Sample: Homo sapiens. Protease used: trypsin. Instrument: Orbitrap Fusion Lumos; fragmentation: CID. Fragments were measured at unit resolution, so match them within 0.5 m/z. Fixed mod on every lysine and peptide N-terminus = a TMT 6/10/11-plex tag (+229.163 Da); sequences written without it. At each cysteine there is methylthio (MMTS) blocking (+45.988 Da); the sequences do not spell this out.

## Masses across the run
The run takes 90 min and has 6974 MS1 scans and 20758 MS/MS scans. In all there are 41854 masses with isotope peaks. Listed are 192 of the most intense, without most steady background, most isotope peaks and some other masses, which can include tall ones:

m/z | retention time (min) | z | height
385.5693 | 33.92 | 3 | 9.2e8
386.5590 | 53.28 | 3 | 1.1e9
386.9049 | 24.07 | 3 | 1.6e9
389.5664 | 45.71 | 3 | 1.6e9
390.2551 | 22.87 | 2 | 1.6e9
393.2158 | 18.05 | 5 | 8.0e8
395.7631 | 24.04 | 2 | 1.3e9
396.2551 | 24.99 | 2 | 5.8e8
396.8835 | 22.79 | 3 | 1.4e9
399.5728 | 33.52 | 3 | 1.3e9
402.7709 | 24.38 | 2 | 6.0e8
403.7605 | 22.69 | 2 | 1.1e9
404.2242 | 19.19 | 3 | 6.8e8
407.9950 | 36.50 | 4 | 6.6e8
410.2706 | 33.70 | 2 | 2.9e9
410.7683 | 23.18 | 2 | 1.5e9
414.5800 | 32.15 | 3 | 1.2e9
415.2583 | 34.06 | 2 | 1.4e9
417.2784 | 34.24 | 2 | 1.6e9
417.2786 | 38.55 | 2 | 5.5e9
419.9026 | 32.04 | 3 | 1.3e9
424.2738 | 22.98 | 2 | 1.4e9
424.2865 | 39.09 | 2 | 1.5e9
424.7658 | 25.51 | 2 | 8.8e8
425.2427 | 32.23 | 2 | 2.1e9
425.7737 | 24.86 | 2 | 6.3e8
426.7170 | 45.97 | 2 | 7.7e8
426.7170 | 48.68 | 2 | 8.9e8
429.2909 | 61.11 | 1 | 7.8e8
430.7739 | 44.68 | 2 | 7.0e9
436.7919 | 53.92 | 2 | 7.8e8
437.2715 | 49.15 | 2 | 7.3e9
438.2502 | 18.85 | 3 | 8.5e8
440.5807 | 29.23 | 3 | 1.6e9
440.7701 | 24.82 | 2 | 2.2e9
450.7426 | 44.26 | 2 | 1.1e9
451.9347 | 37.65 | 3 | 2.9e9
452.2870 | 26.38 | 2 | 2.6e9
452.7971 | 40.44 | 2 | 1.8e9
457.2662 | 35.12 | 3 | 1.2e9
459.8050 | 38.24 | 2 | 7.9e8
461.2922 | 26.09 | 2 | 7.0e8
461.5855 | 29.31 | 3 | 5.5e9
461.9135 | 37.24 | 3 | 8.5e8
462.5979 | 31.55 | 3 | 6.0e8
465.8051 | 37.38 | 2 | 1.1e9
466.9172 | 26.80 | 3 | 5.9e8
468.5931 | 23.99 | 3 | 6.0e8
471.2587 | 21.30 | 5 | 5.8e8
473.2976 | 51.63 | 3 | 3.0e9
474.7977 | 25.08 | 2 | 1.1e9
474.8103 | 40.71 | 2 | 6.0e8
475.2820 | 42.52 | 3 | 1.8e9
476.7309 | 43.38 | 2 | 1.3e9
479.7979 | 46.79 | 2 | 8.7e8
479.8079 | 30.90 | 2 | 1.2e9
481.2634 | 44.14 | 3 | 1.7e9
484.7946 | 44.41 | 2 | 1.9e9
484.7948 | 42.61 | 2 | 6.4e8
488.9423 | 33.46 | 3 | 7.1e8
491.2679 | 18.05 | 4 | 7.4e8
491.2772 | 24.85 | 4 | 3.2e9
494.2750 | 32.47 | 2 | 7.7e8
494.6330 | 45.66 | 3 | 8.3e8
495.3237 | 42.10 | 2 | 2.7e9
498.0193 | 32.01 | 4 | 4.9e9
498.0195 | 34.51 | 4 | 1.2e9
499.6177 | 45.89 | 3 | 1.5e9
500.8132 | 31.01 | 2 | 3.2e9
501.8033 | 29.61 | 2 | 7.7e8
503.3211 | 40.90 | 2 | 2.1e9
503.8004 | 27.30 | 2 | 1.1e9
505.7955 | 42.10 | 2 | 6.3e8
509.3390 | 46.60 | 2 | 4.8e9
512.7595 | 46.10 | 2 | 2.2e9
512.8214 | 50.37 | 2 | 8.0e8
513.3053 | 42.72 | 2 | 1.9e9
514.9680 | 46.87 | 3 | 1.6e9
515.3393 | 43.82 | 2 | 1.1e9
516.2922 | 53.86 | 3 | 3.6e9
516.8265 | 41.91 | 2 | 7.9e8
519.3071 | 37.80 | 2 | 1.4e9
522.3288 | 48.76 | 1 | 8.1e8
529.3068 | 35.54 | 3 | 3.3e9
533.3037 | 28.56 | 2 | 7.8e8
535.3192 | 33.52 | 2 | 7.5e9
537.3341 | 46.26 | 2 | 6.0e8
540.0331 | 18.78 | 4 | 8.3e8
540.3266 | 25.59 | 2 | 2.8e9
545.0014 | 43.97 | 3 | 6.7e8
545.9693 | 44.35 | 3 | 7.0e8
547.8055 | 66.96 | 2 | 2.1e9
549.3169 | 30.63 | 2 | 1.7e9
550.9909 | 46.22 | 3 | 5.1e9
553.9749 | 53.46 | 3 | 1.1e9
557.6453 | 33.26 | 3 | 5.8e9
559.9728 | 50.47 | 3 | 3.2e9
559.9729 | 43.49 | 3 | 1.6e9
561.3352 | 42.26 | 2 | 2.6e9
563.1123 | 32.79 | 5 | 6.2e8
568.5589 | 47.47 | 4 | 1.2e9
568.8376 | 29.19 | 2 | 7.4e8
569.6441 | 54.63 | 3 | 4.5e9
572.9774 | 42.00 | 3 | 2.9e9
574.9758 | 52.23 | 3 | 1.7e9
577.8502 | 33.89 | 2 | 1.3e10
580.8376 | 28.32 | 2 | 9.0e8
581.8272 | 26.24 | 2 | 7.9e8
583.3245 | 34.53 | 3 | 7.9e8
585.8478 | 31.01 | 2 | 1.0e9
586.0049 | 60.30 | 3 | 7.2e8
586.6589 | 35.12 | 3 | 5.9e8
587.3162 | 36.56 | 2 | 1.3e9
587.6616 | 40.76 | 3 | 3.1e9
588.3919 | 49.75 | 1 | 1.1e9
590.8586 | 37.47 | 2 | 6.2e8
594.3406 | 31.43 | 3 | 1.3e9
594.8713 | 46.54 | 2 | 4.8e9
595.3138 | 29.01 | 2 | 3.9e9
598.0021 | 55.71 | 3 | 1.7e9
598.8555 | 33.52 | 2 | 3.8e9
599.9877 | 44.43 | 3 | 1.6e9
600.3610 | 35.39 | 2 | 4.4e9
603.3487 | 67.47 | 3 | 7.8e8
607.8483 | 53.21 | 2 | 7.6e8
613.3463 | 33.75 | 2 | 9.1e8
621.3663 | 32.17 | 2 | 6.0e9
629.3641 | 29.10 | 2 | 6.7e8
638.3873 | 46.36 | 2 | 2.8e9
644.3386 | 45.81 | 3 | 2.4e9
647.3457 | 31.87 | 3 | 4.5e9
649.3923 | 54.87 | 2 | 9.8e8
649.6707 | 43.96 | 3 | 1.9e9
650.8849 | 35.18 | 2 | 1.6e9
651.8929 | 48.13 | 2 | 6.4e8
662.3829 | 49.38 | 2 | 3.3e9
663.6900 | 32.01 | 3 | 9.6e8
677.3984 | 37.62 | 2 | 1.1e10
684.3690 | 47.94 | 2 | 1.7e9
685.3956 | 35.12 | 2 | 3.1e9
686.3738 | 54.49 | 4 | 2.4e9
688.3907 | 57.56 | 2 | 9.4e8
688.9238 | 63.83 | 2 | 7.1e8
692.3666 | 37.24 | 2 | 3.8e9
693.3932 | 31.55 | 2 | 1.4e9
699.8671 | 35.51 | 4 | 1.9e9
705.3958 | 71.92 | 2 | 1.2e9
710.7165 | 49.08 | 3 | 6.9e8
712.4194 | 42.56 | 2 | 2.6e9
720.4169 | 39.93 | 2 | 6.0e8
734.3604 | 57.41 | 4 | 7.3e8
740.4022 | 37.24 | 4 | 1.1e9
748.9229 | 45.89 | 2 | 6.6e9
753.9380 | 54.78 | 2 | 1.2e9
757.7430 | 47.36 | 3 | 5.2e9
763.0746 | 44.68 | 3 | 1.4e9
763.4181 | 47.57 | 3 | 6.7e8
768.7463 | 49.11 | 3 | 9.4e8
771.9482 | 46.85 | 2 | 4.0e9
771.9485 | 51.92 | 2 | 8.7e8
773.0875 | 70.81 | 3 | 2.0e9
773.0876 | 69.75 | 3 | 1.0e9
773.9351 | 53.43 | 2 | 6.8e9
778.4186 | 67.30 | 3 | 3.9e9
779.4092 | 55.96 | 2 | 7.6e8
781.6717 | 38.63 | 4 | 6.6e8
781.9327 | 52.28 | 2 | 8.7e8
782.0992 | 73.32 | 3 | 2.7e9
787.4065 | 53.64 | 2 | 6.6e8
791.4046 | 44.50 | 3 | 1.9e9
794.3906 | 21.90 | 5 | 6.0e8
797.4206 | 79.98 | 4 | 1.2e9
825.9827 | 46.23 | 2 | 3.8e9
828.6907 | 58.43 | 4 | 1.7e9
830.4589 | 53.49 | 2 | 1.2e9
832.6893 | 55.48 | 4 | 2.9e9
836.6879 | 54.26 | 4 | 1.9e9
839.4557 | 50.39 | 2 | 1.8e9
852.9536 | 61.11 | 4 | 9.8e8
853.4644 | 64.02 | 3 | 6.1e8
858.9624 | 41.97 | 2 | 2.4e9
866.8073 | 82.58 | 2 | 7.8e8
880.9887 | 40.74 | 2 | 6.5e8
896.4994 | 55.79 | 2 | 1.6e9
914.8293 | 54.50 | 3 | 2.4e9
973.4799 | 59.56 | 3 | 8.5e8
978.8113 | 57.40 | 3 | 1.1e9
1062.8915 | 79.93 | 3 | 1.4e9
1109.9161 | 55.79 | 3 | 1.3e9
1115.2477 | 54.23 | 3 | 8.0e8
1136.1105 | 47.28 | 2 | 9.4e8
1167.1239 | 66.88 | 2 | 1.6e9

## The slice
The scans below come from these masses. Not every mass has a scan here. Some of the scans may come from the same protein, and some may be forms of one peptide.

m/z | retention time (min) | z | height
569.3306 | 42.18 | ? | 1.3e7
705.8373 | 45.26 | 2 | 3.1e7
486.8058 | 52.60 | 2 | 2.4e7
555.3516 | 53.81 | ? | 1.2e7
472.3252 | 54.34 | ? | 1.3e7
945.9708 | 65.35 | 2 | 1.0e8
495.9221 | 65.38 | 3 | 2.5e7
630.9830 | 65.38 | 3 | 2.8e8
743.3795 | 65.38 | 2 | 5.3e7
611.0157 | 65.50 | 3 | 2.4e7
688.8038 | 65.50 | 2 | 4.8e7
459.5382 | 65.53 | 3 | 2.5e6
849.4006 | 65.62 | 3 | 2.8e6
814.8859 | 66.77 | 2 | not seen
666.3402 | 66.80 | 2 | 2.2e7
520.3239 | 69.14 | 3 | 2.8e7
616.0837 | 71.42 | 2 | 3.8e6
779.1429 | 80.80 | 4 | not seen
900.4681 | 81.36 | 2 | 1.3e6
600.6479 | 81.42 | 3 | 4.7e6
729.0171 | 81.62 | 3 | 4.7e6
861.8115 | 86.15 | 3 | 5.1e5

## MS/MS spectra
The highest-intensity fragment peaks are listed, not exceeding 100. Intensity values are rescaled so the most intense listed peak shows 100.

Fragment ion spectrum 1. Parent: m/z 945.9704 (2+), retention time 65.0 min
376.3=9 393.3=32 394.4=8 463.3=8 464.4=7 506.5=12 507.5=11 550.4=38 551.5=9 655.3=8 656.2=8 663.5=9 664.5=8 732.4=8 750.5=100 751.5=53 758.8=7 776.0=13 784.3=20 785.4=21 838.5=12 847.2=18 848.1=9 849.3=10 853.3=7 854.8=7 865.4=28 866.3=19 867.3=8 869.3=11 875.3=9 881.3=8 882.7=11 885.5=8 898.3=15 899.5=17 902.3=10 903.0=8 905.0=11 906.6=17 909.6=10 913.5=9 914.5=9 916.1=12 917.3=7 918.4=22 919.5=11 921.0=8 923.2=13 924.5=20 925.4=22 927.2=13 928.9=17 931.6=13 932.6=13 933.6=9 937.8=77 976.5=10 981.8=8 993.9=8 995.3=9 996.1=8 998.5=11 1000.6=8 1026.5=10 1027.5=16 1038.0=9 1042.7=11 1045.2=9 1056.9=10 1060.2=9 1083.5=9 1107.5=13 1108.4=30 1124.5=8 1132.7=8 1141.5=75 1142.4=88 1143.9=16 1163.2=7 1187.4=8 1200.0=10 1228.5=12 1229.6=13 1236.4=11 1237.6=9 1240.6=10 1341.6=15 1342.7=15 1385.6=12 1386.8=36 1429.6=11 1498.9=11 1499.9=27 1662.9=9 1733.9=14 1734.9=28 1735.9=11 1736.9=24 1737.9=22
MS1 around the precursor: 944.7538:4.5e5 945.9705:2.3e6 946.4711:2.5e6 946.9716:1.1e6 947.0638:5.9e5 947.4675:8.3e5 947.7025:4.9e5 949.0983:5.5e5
Labelled peaks:
y1: 376.3
b1: 393.3
b1 M+1: 394.4
y2: 463.3
b2: 506.5
y3: 550.4
y3 M+1: 551.5
b3: 655.3
y4: 663.5
y5-H2O: 732.4
y5: 750.5
y5 M+1: 751.5
b4: 784.3
y6: 865.4
y6 M+1: 866.3
b5-NH3: 881.3
b5: 898.3
prec-NH3(2+): 937.8
y7-NH3: 976.5
a6: 998.5
b6: 1026.5
y8: 1107.5
b7-NH3: 1124.5
b7: 1141.5
b8: 1228.5
b9: 1341.6
b9 M+1: 1342.7
y10: 1385.6
Best match: YICENQDSISSK (prob. 99%)
Source protein: Albumin (ALB, P02768)

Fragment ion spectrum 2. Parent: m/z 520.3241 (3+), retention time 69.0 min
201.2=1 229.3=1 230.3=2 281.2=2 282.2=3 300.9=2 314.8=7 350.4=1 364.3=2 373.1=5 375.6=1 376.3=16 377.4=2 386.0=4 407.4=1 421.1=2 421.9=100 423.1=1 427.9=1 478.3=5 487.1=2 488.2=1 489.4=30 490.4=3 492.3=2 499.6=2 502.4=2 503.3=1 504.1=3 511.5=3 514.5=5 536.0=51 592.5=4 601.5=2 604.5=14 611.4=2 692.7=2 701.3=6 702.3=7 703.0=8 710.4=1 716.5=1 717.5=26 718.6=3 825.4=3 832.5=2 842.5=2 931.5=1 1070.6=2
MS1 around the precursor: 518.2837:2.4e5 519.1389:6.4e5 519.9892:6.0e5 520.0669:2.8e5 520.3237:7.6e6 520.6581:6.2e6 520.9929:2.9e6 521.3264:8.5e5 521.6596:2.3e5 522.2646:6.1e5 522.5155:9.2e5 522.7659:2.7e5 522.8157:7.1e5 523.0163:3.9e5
Labelled peaks:
b3(2+): 314.8
b4(2+): 364.3
y1: 376.3
y1 M+1: 377.4
b5(2+): 421.9
b6(2+): 478.3
y2: 489.4
y2 M+1: 490.4
prec-H2O(3+): 514.5
b7(2+): 536.0
b8(2+): 592.5
y3: 604.5
b3-NH3: 611.4
y4: 717.5
y4 M+1: 718.6
y5: 832.5
b5: 842.5
b7: 1070.6
Best match: RLEVDIDIK (prob. 99%)
Source protein: Fibrinogen alpha chain (FGA, P02671)

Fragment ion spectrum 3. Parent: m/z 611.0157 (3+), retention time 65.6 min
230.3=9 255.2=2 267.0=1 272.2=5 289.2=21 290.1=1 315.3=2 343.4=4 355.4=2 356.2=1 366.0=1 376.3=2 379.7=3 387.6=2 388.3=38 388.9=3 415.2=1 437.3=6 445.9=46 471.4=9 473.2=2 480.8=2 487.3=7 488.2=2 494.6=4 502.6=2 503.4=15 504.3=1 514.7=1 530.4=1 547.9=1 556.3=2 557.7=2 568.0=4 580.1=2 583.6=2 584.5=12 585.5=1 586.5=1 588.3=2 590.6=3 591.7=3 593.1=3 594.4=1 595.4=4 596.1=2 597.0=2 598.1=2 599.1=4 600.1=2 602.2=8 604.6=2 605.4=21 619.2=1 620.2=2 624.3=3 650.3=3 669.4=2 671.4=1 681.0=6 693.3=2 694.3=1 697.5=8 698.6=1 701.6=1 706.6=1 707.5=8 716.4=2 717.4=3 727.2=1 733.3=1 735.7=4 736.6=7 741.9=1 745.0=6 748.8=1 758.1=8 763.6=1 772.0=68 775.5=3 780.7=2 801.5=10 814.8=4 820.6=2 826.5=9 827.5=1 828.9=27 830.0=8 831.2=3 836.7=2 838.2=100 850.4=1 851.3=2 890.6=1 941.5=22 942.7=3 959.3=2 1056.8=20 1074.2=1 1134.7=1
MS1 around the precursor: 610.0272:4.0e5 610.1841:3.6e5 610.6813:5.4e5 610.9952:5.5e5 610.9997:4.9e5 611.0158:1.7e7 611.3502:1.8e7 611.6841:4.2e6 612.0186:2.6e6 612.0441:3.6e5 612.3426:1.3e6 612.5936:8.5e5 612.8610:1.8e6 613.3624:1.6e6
Labelled peaks:
y2-NH3: 272.2
y2: 289.2
b1: 343.4
y4(2+): 388.3
y5(2+): 445.9
b2: 471.4
y6(2+): 503.4
y7(2+): 568.0
b3: 584.5
b3 M+1: 585.5
prec-H2O(3+): 605.4
y8(2+): 624.3
y9(2+): 681.0
b4: 697.5
b4 M+1: 698.6
b8(2+): 707.5
y10(2+): 745.0
b9(2+): 772.0
y4: 775.5
b5: 826.5
b5 M+1: 827.5
b10(2+): 828.9
b6: 941.5
b6 M+1: 942.7
b7: 1056.8
Best match: LQLLEDDKENR (prob. 99%)
Source protein: Poly [ADP-ribose] polymerase 1 (PARP1, P09874)

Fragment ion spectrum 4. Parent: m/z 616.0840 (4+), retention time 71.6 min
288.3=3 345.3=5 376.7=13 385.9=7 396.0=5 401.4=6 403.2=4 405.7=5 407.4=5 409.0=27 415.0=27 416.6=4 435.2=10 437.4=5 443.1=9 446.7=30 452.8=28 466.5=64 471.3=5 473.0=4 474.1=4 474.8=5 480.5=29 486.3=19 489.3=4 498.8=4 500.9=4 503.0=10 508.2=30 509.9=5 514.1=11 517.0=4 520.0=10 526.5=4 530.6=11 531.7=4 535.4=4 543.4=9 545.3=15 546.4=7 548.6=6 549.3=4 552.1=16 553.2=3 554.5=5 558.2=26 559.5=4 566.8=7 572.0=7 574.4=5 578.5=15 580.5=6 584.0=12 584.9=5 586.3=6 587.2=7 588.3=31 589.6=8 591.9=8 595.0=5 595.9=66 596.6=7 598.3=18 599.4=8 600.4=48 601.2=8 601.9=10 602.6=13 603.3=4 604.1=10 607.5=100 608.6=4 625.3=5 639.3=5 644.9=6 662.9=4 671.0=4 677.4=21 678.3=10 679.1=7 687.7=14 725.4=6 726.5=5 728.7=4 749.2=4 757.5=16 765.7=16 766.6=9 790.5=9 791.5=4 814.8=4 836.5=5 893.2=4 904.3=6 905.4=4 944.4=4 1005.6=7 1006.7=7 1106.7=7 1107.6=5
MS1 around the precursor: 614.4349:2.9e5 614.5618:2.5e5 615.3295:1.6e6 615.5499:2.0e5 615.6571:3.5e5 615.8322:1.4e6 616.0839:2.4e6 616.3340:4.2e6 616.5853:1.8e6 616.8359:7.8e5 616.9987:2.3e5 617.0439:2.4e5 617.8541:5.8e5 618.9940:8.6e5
Labelled peaks:
y2: 288.3
b1: 345.3
y3: 401.4
b3(2+): 409.0
y7(2+) or b8(3+): 452.8
b4(2+): 466.5
b11(3+): 558.2
b6(2+): 578.5
b12(3+): 595.9
y5: 677.4
y13(2+): 765.7
y6: 790.5
y6 M+1: 791.5
y8: 1005.6
y9: 1106.7
y9 M+1: 1107.6
Best match: N[Deamidated]NKDSHSLTTNIM[Oxidation]EILR (prob. 70%); else NN[Deamidated]KDSHSLTTNIM[Oxidation]EILR (prob. 25%)
The doubt is over which residue is modified.
Source protein: Fibrinogen alpha chain (FGA, P02671)

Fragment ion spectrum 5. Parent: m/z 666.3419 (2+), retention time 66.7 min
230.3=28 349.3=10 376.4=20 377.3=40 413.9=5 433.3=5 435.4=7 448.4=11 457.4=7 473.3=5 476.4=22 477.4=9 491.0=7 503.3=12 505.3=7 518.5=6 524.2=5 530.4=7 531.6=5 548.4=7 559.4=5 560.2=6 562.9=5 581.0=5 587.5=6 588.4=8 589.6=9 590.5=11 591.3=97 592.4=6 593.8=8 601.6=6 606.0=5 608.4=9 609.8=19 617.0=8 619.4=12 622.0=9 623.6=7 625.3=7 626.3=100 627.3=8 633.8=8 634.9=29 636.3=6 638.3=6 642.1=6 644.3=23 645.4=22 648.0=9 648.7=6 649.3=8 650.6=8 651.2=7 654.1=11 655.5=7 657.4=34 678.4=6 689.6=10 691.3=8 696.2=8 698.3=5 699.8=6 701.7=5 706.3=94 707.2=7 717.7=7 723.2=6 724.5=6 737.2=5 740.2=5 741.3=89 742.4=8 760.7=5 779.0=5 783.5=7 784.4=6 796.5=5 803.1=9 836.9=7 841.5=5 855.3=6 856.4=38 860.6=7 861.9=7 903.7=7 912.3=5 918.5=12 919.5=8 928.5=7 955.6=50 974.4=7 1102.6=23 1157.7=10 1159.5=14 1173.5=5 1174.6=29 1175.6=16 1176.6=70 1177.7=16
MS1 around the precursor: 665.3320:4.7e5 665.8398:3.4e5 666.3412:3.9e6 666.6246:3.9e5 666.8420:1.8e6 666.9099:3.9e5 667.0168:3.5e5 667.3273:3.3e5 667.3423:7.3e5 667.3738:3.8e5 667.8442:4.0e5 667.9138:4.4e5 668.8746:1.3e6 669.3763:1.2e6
Labelled peaks:
a1: 349.3
y1: 376.4
b1: 377.3
a2: 448.4
b2: 476.4
y2: 477.4
b3: 591.3
b3 M+1: 592.4
y3-H2O: 608.4
y3: 626.3
y3 M+1: 627.3
prec-H2O(2+): 657.4
a4: 678.4
b4: 706.3
b4 M+1: 707.2
y4: 741.3
y4 M+1: 742.4
b5: 855.3
y5: 856.4
a6: 928.5
y6: 955.6
Best match: FVDDCTK (prob. 99%)
Source protein: Protein mono-ADP-ribosyltransferase PARP14 (PARP14, Q460N5)

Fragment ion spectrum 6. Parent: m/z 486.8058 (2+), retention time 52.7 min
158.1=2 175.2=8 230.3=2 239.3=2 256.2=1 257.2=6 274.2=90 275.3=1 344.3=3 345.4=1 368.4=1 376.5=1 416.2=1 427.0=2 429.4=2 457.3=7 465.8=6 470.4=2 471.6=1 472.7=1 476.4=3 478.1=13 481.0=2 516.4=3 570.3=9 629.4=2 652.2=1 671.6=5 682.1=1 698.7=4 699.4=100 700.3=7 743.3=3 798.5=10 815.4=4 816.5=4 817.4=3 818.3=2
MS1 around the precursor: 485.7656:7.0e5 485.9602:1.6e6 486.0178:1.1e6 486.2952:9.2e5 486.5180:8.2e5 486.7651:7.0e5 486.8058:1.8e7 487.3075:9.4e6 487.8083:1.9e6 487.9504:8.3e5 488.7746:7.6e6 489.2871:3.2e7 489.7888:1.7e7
Labelled peaks: no ion series assigned
Best match: unassigned

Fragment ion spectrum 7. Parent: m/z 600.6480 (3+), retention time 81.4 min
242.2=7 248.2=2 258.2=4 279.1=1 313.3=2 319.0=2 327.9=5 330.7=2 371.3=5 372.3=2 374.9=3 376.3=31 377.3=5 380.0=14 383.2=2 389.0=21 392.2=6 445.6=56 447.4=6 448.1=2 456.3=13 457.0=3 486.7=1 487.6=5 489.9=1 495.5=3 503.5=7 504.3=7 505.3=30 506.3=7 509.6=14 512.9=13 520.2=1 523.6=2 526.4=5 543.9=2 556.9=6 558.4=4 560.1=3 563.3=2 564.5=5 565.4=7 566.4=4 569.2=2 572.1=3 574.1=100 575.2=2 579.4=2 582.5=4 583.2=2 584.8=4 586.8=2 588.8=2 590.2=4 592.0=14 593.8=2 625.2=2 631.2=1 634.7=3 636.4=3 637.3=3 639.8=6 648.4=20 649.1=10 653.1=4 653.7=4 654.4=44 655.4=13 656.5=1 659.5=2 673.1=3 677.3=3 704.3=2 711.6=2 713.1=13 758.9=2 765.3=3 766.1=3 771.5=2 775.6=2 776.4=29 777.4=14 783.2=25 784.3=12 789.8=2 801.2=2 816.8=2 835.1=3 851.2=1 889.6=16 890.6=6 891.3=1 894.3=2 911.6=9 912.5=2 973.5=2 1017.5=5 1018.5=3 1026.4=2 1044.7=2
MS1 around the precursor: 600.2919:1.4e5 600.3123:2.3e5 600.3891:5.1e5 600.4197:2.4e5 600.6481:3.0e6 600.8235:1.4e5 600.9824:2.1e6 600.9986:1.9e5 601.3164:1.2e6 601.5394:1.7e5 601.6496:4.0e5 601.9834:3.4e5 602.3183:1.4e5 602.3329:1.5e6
Labelled peaks:
y1: 376.3
y1 M+1: 377.3
b6-H2O(2+): 380.0
b6(2+): 389.0
b7(2+): 445.6
y5(2+): 456.3
y2: 505.3
y2 M+1: 506.3
b8(2+): 509.6
y6(2+): 512.9
b9(2+): 574.1
y3-H2O: 636.4
y3-NH3: 637.3
b10(2+): 648.4
y3: 654.4
y3 M+1: 655.4
b5: 677.3
b11(2+): 713.1
b6: 776.4
b6 M+1: 777.4
b7: 889.6
b7 M+1: 890.6
y5: 911.6
y5 M+1: 912.5
b8: 1017.5
b8 M+1: 1018.5
Best match: SSVSSVLQECEK (prob. 99%)
Source protein: Protein mono-ADP-ribosyltransferase PARP14 (PARP14, Q460N5)

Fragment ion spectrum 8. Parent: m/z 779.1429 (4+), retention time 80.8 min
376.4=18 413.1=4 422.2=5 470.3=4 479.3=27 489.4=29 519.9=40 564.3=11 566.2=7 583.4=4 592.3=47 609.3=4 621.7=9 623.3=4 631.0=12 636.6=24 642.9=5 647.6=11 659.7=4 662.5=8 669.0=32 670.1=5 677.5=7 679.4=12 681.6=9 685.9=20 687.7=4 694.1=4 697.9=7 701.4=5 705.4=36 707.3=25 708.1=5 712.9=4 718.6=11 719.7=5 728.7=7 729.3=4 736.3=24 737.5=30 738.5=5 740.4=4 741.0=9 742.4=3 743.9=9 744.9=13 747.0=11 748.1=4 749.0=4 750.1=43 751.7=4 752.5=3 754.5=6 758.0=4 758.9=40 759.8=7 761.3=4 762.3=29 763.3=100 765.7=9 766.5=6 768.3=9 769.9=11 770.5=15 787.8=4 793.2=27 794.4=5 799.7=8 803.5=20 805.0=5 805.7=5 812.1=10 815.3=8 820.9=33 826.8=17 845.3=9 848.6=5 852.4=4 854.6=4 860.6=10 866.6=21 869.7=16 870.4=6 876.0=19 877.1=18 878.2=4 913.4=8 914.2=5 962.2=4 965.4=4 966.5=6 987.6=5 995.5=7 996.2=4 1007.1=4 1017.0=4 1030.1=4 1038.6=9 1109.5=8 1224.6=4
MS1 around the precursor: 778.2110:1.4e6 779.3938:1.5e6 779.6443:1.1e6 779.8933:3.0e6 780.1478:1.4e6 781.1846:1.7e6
Labelled peaks:
y1: 376.4
y2: 489.4
b7(2+): 519.9
b14(3+): 631.0
y3: 636.6
b15(3+): 669.0
y9(2+): 681.6
b16(3+): 707.3
y4: 737.5
y4 M+1: 738.5
b17(3+): 750.1
b11-H2O(2+): 758.9
b11(2+): 768.3
b18(3+): 793.2
b12(2+): 803.5
y5-H2O: 848.6
y5: 866.6
b20(3+): 876.0
y6: 995.5
b7 or y15(2+): 1038.6
y8: 1224.6
Best match: LVRPEVDVM[Oxidation]CTAFHDNEETFLK (prob. 99%)
Source protein: Albumin (ALB, P02768)

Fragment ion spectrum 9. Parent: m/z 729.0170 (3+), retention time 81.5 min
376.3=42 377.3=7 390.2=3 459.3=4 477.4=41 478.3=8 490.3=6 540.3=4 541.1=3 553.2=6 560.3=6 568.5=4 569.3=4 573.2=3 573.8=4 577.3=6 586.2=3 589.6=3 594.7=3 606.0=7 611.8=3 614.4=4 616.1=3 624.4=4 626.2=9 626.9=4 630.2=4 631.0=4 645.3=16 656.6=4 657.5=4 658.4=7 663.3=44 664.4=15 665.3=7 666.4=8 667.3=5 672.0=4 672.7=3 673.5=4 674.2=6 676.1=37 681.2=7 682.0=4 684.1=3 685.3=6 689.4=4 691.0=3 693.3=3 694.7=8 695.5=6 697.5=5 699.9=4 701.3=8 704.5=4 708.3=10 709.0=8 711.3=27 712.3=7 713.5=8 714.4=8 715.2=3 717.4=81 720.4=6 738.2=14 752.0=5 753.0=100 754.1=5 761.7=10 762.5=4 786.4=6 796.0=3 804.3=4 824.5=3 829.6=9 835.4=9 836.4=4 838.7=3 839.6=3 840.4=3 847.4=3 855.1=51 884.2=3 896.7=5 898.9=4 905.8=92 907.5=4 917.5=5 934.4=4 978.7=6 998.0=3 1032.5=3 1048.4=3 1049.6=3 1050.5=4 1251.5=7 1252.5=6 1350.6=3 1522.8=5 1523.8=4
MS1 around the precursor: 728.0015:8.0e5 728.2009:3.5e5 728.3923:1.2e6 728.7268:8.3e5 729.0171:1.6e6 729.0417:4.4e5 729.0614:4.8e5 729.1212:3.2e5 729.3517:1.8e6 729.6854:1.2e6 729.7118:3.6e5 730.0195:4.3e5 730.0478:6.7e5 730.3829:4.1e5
Labelled peaks:
y1: 376.3
y1 M+1: 377.3
y2: 477.4
y2 M+1: 478.3
b9(2+): 626.2
y3-H2O: 645.3
y3: 663.3
y3 M+1: 664.4
b4: 666.4
b10(2+): 676.1
b11-H2O(2+) or y4-NH3: 717.4
b12-H2O(2+): 753.0
b12(2+): 761.7
b5: 829.6
y5: 835.4
y5 M+1: 836.4
b13(2+): 855.1
b14(2+): 905.8
y7: 1049.6
b9: 1251.5
b9 M+1: 1252.5
b10: 1350.6
b12: 1522.8
b12 M+1: 1523.8
Best match: SDAYYCTGDVTAWTK (prob. 99%)
Source protein: Poly [ADP-ribose] polymerase 1 (PARP1, P09874)

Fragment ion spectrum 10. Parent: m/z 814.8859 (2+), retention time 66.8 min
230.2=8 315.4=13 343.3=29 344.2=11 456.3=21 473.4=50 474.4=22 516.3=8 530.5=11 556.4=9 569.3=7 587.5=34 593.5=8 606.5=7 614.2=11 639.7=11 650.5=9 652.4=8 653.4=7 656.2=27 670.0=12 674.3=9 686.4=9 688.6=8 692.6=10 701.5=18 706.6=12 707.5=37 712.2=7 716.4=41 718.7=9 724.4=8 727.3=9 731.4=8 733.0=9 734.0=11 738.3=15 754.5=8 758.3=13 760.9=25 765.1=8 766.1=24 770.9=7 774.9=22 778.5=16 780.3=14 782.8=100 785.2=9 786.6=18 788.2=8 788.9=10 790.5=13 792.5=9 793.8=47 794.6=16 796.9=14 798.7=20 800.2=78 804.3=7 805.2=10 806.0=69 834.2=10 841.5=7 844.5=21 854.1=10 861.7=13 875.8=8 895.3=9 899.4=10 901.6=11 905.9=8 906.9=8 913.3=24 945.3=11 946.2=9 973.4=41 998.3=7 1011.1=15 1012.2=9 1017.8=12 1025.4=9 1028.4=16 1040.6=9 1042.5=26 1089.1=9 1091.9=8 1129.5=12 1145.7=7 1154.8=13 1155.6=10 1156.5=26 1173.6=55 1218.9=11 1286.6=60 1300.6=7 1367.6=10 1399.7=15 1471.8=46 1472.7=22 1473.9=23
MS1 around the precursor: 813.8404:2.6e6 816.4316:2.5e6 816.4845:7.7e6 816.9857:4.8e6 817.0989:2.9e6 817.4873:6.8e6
Labelled peaks:
a1: 315.4
b1: 343.3
b2: 456.3
b3: 587.5
y6: 656.2
a4: 688.6
b4: 716.4
y7: 785.2
prec-H2O(2+): 806.0
b5: 844.5
y8: 913.3
b6: 973.4
y9: 1042.5
b8-H2O: 1129.5
y10-NH3: 1156.5
y10: 1173.6
y11: 1286.6
b10: 1367.6
Best match: LLMEQESSACSR (prob. 99%)
Source protein: Peroxisomal membrane protein 11B (PEX11B, O96011)

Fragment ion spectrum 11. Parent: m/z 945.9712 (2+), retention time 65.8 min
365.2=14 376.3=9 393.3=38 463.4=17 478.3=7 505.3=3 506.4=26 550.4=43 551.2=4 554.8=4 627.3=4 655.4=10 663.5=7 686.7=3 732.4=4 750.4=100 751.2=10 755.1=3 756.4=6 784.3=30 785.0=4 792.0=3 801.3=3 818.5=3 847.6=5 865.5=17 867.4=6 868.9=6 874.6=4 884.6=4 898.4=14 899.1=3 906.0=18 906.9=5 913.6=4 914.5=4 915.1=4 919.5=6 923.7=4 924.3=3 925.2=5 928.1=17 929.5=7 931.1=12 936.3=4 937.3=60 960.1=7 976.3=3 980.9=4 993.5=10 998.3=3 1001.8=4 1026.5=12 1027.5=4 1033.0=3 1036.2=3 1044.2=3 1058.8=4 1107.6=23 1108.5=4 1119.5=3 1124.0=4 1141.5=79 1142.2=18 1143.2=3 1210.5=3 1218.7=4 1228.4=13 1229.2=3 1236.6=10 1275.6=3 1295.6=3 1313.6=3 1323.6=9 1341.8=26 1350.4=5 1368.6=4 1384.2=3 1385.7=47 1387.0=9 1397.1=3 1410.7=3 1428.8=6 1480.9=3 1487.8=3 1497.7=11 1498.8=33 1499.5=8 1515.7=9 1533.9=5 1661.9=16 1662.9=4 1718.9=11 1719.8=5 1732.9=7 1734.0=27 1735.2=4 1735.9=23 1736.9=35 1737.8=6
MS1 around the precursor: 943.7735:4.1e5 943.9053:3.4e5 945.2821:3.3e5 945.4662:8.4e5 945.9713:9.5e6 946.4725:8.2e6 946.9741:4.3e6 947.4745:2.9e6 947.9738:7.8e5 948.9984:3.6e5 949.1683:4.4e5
The same precursor as scan 1. The peaks in common include that scan's y1, y2, y3, y4, y5, y6, y8 and y10.
Labelled peaks:
a1: 365.2
y1: 376.3
b1: 393.3
y2: 463.4
a2: 478.3
b2: 506.4
y3: 550.4
a3: 627.3
b3: 655.4
y4: 663.5
y5-H2O: 732.4
y5: 750.4
y5 M+1: 751.2
a4: 756.4
b4: 784.3
y6-H2O: 847.6
y6: 865.5
b5: 898.4
prec-H2O(2+): 937.3
y7: 993.5
b6: 1026.5
b6 M+1: 1027.5
y8: 1107.6
y8 M+1: 1108.5
b7: 1141.5
b8-H2O: 1210.5
y9-H2O: 1218.7
b8: 1228.4
b8 M+1: 1229.2
y9: 1236.6
a9: 1313.6
b9-H2O: 1323.6
b9: 1341.8
y10-NH3: 1368.6
y10: 1385.7
b10-H2O: 1410.7
b10: 1428.8
y11-H2O: 1480.9
b11-H2O: 1497.7
y11: 1498.8
b11: 1515.7
Best match: YICENQDSISSK (prob. 99%)
Source protein: Albumin (ALB, P02768)

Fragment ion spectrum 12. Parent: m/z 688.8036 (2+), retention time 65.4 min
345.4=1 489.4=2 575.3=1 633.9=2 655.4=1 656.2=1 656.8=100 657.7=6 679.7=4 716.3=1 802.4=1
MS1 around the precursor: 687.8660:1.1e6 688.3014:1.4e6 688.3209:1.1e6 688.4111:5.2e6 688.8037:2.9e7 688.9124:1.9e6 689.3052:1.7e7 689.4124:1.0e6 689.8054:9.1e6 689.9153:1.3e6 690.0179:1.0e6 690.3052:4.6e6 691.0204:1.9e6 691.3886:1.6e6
Labelled peaks:
prec-H2O(2+): 679.7
b4: 802.4
Best match: DYFM[Oxidation]PCPGR (prob. 90%)
Source protein: Hemopexin (HPX, P02790)

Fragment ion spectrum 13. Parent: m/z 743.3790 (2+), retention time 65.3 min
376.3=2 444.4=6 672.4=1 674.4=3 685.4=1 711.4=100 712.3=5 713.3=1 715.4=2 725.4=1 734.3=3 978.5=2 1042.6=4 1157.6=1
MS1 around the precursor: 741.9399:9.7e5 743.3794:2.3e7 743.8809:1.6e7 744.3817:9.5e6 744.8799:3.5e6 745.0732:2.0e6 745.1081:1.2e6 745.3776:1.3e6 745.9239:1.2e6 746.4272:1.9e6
Labelled peaks:
y1: 376.3
b2: 444.4
b5: 685.4
prec-H2O(2+): 734.3
y7: 1042.6
y8: 1157.6
Best match: VDGALCM[Oxidation]EK (prob. 90%)
Source protein: Hemopexin (HPX, P02790)

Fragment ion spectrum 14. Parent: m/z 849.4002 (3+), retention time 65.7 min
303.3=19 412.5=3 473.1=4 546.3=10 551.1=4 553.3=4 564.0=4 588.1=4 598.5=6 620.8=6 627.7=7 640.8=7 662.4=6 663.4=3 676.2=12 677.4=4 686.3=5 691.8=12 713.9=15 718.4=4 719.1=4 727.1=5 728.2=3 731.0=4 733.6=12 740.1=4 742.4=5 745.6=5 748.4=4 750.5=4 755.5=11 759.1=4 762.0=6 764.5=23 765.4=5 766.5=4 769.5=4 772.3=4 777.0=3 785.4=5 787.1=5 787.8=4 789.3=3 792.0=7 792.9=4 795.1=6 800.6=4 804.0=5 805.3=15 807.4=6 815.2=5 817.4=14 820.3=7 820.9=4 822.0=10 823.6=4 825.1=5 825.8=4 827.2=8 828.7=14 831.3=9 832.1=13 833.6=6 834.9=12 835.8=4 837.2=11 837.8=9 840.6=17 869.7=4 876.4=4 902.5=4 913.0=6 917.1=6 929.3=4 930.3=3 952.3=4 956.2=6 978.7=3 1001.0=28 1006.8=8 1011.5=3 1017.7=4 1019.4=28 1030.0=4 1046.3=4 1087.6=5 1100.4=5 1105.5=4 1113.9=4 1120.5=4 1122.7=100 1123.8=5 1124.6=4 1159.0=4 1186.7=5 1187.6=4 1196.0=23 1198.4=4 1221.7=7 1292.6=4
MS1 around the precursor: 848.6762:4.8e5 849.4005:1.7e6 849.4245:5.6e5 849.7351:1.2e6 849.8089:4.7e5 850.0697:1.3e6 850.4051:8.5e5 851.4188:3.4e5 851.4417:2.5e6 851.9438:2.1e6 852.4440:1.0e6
Labelled peaks:
y2: 303.3
y4: 546.3
b11(2+): 713.9
b12-H2O(2+): 755.5
b12(2+): 764.5
y13-H2O(2+) or b6-NH3: 805.3
b16(2+): 1001.0
y8: 1019.4
b8: 1105.5
y9: 1120.5
b18(2+): 1122.7
y11: 1292.6
Best match: GRPGPQPWCATTPNFDQDQR (prob. 99%)
Source protein: Coagulation factor XII (F12, P00748)

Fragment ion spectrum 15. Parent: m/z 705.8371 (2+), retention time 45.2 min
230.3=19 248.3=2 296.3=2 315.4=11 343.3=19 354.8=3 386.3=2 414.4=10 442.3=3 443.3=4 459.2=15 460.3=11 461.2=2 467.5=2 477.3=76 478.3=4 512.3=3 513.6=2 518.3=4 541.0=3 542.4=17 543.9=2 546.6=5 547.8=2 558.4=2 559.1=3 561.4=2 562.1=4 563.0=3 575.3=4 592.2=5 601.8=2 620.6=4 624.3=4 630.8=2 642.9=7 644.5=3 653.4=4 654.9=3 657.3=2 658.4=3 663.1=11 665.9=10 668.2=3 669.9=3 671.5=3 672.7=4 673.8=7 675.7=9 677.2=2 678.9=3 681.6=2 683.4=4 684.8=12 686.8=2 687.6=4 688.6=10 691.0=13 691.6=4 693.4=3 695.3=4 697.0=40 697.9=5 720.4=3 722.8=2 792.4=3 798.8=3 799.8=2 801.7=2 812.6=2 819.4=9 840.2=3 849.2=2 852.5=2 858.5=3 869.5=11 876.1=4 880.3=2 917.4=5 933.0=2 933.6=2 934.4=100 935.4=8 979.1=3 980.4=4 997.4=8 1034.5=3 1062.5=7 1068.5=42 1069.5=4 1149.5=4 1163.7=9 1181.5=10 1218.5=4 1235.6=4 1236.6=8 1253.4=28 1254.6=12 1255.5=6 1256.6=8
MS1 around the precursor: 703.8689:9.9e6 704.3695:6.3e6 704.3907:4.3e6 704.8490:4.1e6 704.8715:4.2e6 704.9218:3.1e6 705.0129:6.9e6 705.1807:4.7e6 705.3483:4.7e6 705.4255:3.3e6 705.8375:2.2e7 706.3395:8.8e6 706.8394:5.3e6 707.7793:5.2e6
Labelled peaks:
a1: 315.4
b1: 343.3
a2: 386.3
b2: 414.4
y4-H2O: 459.2
y4: 477.3
y4 M+1: 478.3
b3: 542.4
y5-NH3: 575.3
prec-H2O(2+): 697.0
y6: 720.4
b5: 819.4
y7: 869.5
b6-NH3: 917.4
b6: 934.4
b6 M+1: 935.4
y8: 997.4
b7: 1062.5
y9: 1068.5
y9 M+1: 1069.5
b8: 1149.5
b9-H2O: 1218.5
b9: 1236.6
Best match: LAQCQDQSSR (prob. 99%)
Source protein: Olfactomedin-like protein 3 (OLFML3, Q9NRN5)

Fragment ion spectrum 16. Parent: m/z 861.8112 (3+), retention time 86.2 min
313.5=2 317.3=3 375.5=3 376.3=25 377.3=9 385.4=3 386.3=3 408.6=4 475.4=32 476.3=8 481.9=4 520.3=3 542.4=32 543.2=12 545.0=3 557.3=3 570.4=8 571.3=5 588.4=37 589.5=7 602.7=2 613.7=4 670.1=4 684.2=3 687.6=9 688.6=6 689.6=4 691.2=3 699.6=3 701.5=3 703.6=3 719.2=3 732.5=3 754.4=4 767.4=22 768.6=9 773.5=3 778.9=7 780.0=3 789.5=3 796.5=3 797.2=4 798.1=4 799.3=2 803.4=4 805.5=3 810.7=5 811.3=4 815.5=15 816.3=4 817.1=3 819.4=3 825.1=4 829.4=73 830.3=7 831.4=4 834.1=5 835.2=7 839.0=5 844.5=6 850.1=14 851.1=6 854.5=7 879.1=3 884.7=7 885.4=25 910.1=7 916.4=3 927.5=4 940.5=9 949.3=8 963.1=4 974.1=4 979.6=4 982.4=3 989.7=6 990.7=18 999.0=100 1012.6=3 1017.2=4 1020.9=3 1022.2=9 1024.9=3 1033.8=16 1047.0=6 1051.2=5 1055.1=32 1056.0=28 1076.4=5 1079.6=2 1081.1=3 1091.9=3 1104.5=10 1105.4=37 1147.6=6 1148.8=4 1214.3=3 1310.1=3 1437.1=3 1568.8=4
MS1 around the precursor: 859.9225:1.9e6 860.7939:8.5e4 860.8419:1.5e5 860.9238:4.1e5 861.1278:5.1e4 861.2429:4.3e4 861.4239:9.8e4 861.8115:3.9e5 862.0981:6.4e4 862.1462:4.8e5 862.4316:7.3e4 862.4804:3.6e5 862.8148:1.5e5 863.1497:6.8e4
Labelled peaks:
b1: 317.3
y1: 376.3
y1 M+1: 377.3
y2: 475.4
y2 M+1: 476.3
b3: 542.4
b3 M+1: 543.2
y3-H2O: 570.4
y3: 588.4
y3 M+1: 589.5
y4: 687.6
b13(2+): 754.4
b6: 767.4
y5: 815.5
y5 M+1: 816.3
b7: 854.5
b15(2+): 885.4
b17(2+): 999.0
b18(2+): 1055.1
b9: 1079.6
b19(2+): 1104.5
y8: 1147.6
y8 M+1: 1148.8
Best match: SPQPGASPQEDIANFQVLVK (prob. 99%)
Source protein: Solute carrier family 15 member 3 (SLC15A3, Q8IY34)

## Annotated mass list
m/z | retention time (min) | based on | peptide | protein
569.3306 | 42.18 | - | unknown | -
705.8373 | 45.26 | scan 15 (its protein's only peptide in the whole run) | LAQCQDQSSR | OLFML3 (rests on one peptide)
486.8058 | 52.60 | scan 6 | unknown | -
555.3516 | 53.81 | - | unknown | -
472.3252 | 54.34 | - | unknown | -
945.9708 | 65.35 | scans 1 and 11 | YICENQDSISSK | ALB
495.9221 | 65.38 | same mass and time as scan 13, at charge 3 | VDGALCM[Oxidation]EK | HPX
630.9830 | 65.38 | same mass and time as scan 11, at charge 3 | YICENQDSISSK | ALB
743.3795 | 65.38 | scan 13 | VDGALCM[Oxidation]EK | HPX
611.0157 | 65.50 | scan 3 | LQLLEDDKENR | PARP1
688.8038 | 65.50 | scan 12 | DYFM[Oxidation]PCPGR | HPX
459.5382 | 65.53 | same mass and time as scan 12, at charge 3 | DYFM[Oxidation]PCPGR | HPX
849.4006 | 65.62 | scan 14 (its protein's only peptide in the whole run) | GRPGPQPWCATTPNFDQDQR | F12 (rests on one peptide)
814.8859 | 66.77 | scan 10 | LLMEQESSACSR | PEX11B
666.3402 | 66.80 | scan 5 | FVDDCTK | PARP14
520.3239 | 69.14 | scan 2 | RLEVDIDIK | FGA
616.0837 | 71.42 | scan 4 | N[Deamidated]NKDSHSLTTNIM[Oxidation]EILR (site uncertain) | FGA
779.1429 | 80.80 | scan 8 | LVRPEVDVM[Oxidation]CTAFHDNEETFLK | ALB
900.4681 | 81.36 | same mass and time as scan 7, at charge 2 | SSVSSVLQECEK | PARP14
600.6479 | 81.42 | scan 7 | SSVSSVLQECEK | PARP14
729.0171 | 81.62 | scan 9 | SDAYYCTGDVTAWTK | PARP1
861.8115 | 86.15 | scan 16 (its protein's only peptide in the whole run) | SPQPGASPQEDIANFQVLVK | SLC15A3 (rests on one peptide)

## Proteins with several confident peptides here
- Scans 1, 8 and 11: 2 peptides of Albumin (ALB, P02768). These scans cover residues 139-160 and 287-298 of its 609 residues.
- Scans 2 and 4: 2 peptides of Fibrinogen alpha chain (FGA, P02671). These scans cover residues 98-114 and 168-176 of its 866 residues.
- Scans 3 and 9: 2 peptides of Poly [ADP-ribose] polymerase 1 (PARP1, P09874). These scans cover residues 306-320 and 572-582 of its 1014 residues.
- Scans 5 and 7: 2 peptides of Protein mono-ADP-ribosyltransferase PARP14 (PARP14, Q460N5). These scans cover residues 204-210 and 1309-1320 of its 1801 residues.
- Scans 12 and 13: 2 peptides of Hemopexin (HPX, P02790). These scans cover residues 226-234 and 403-411 of its 462 residues.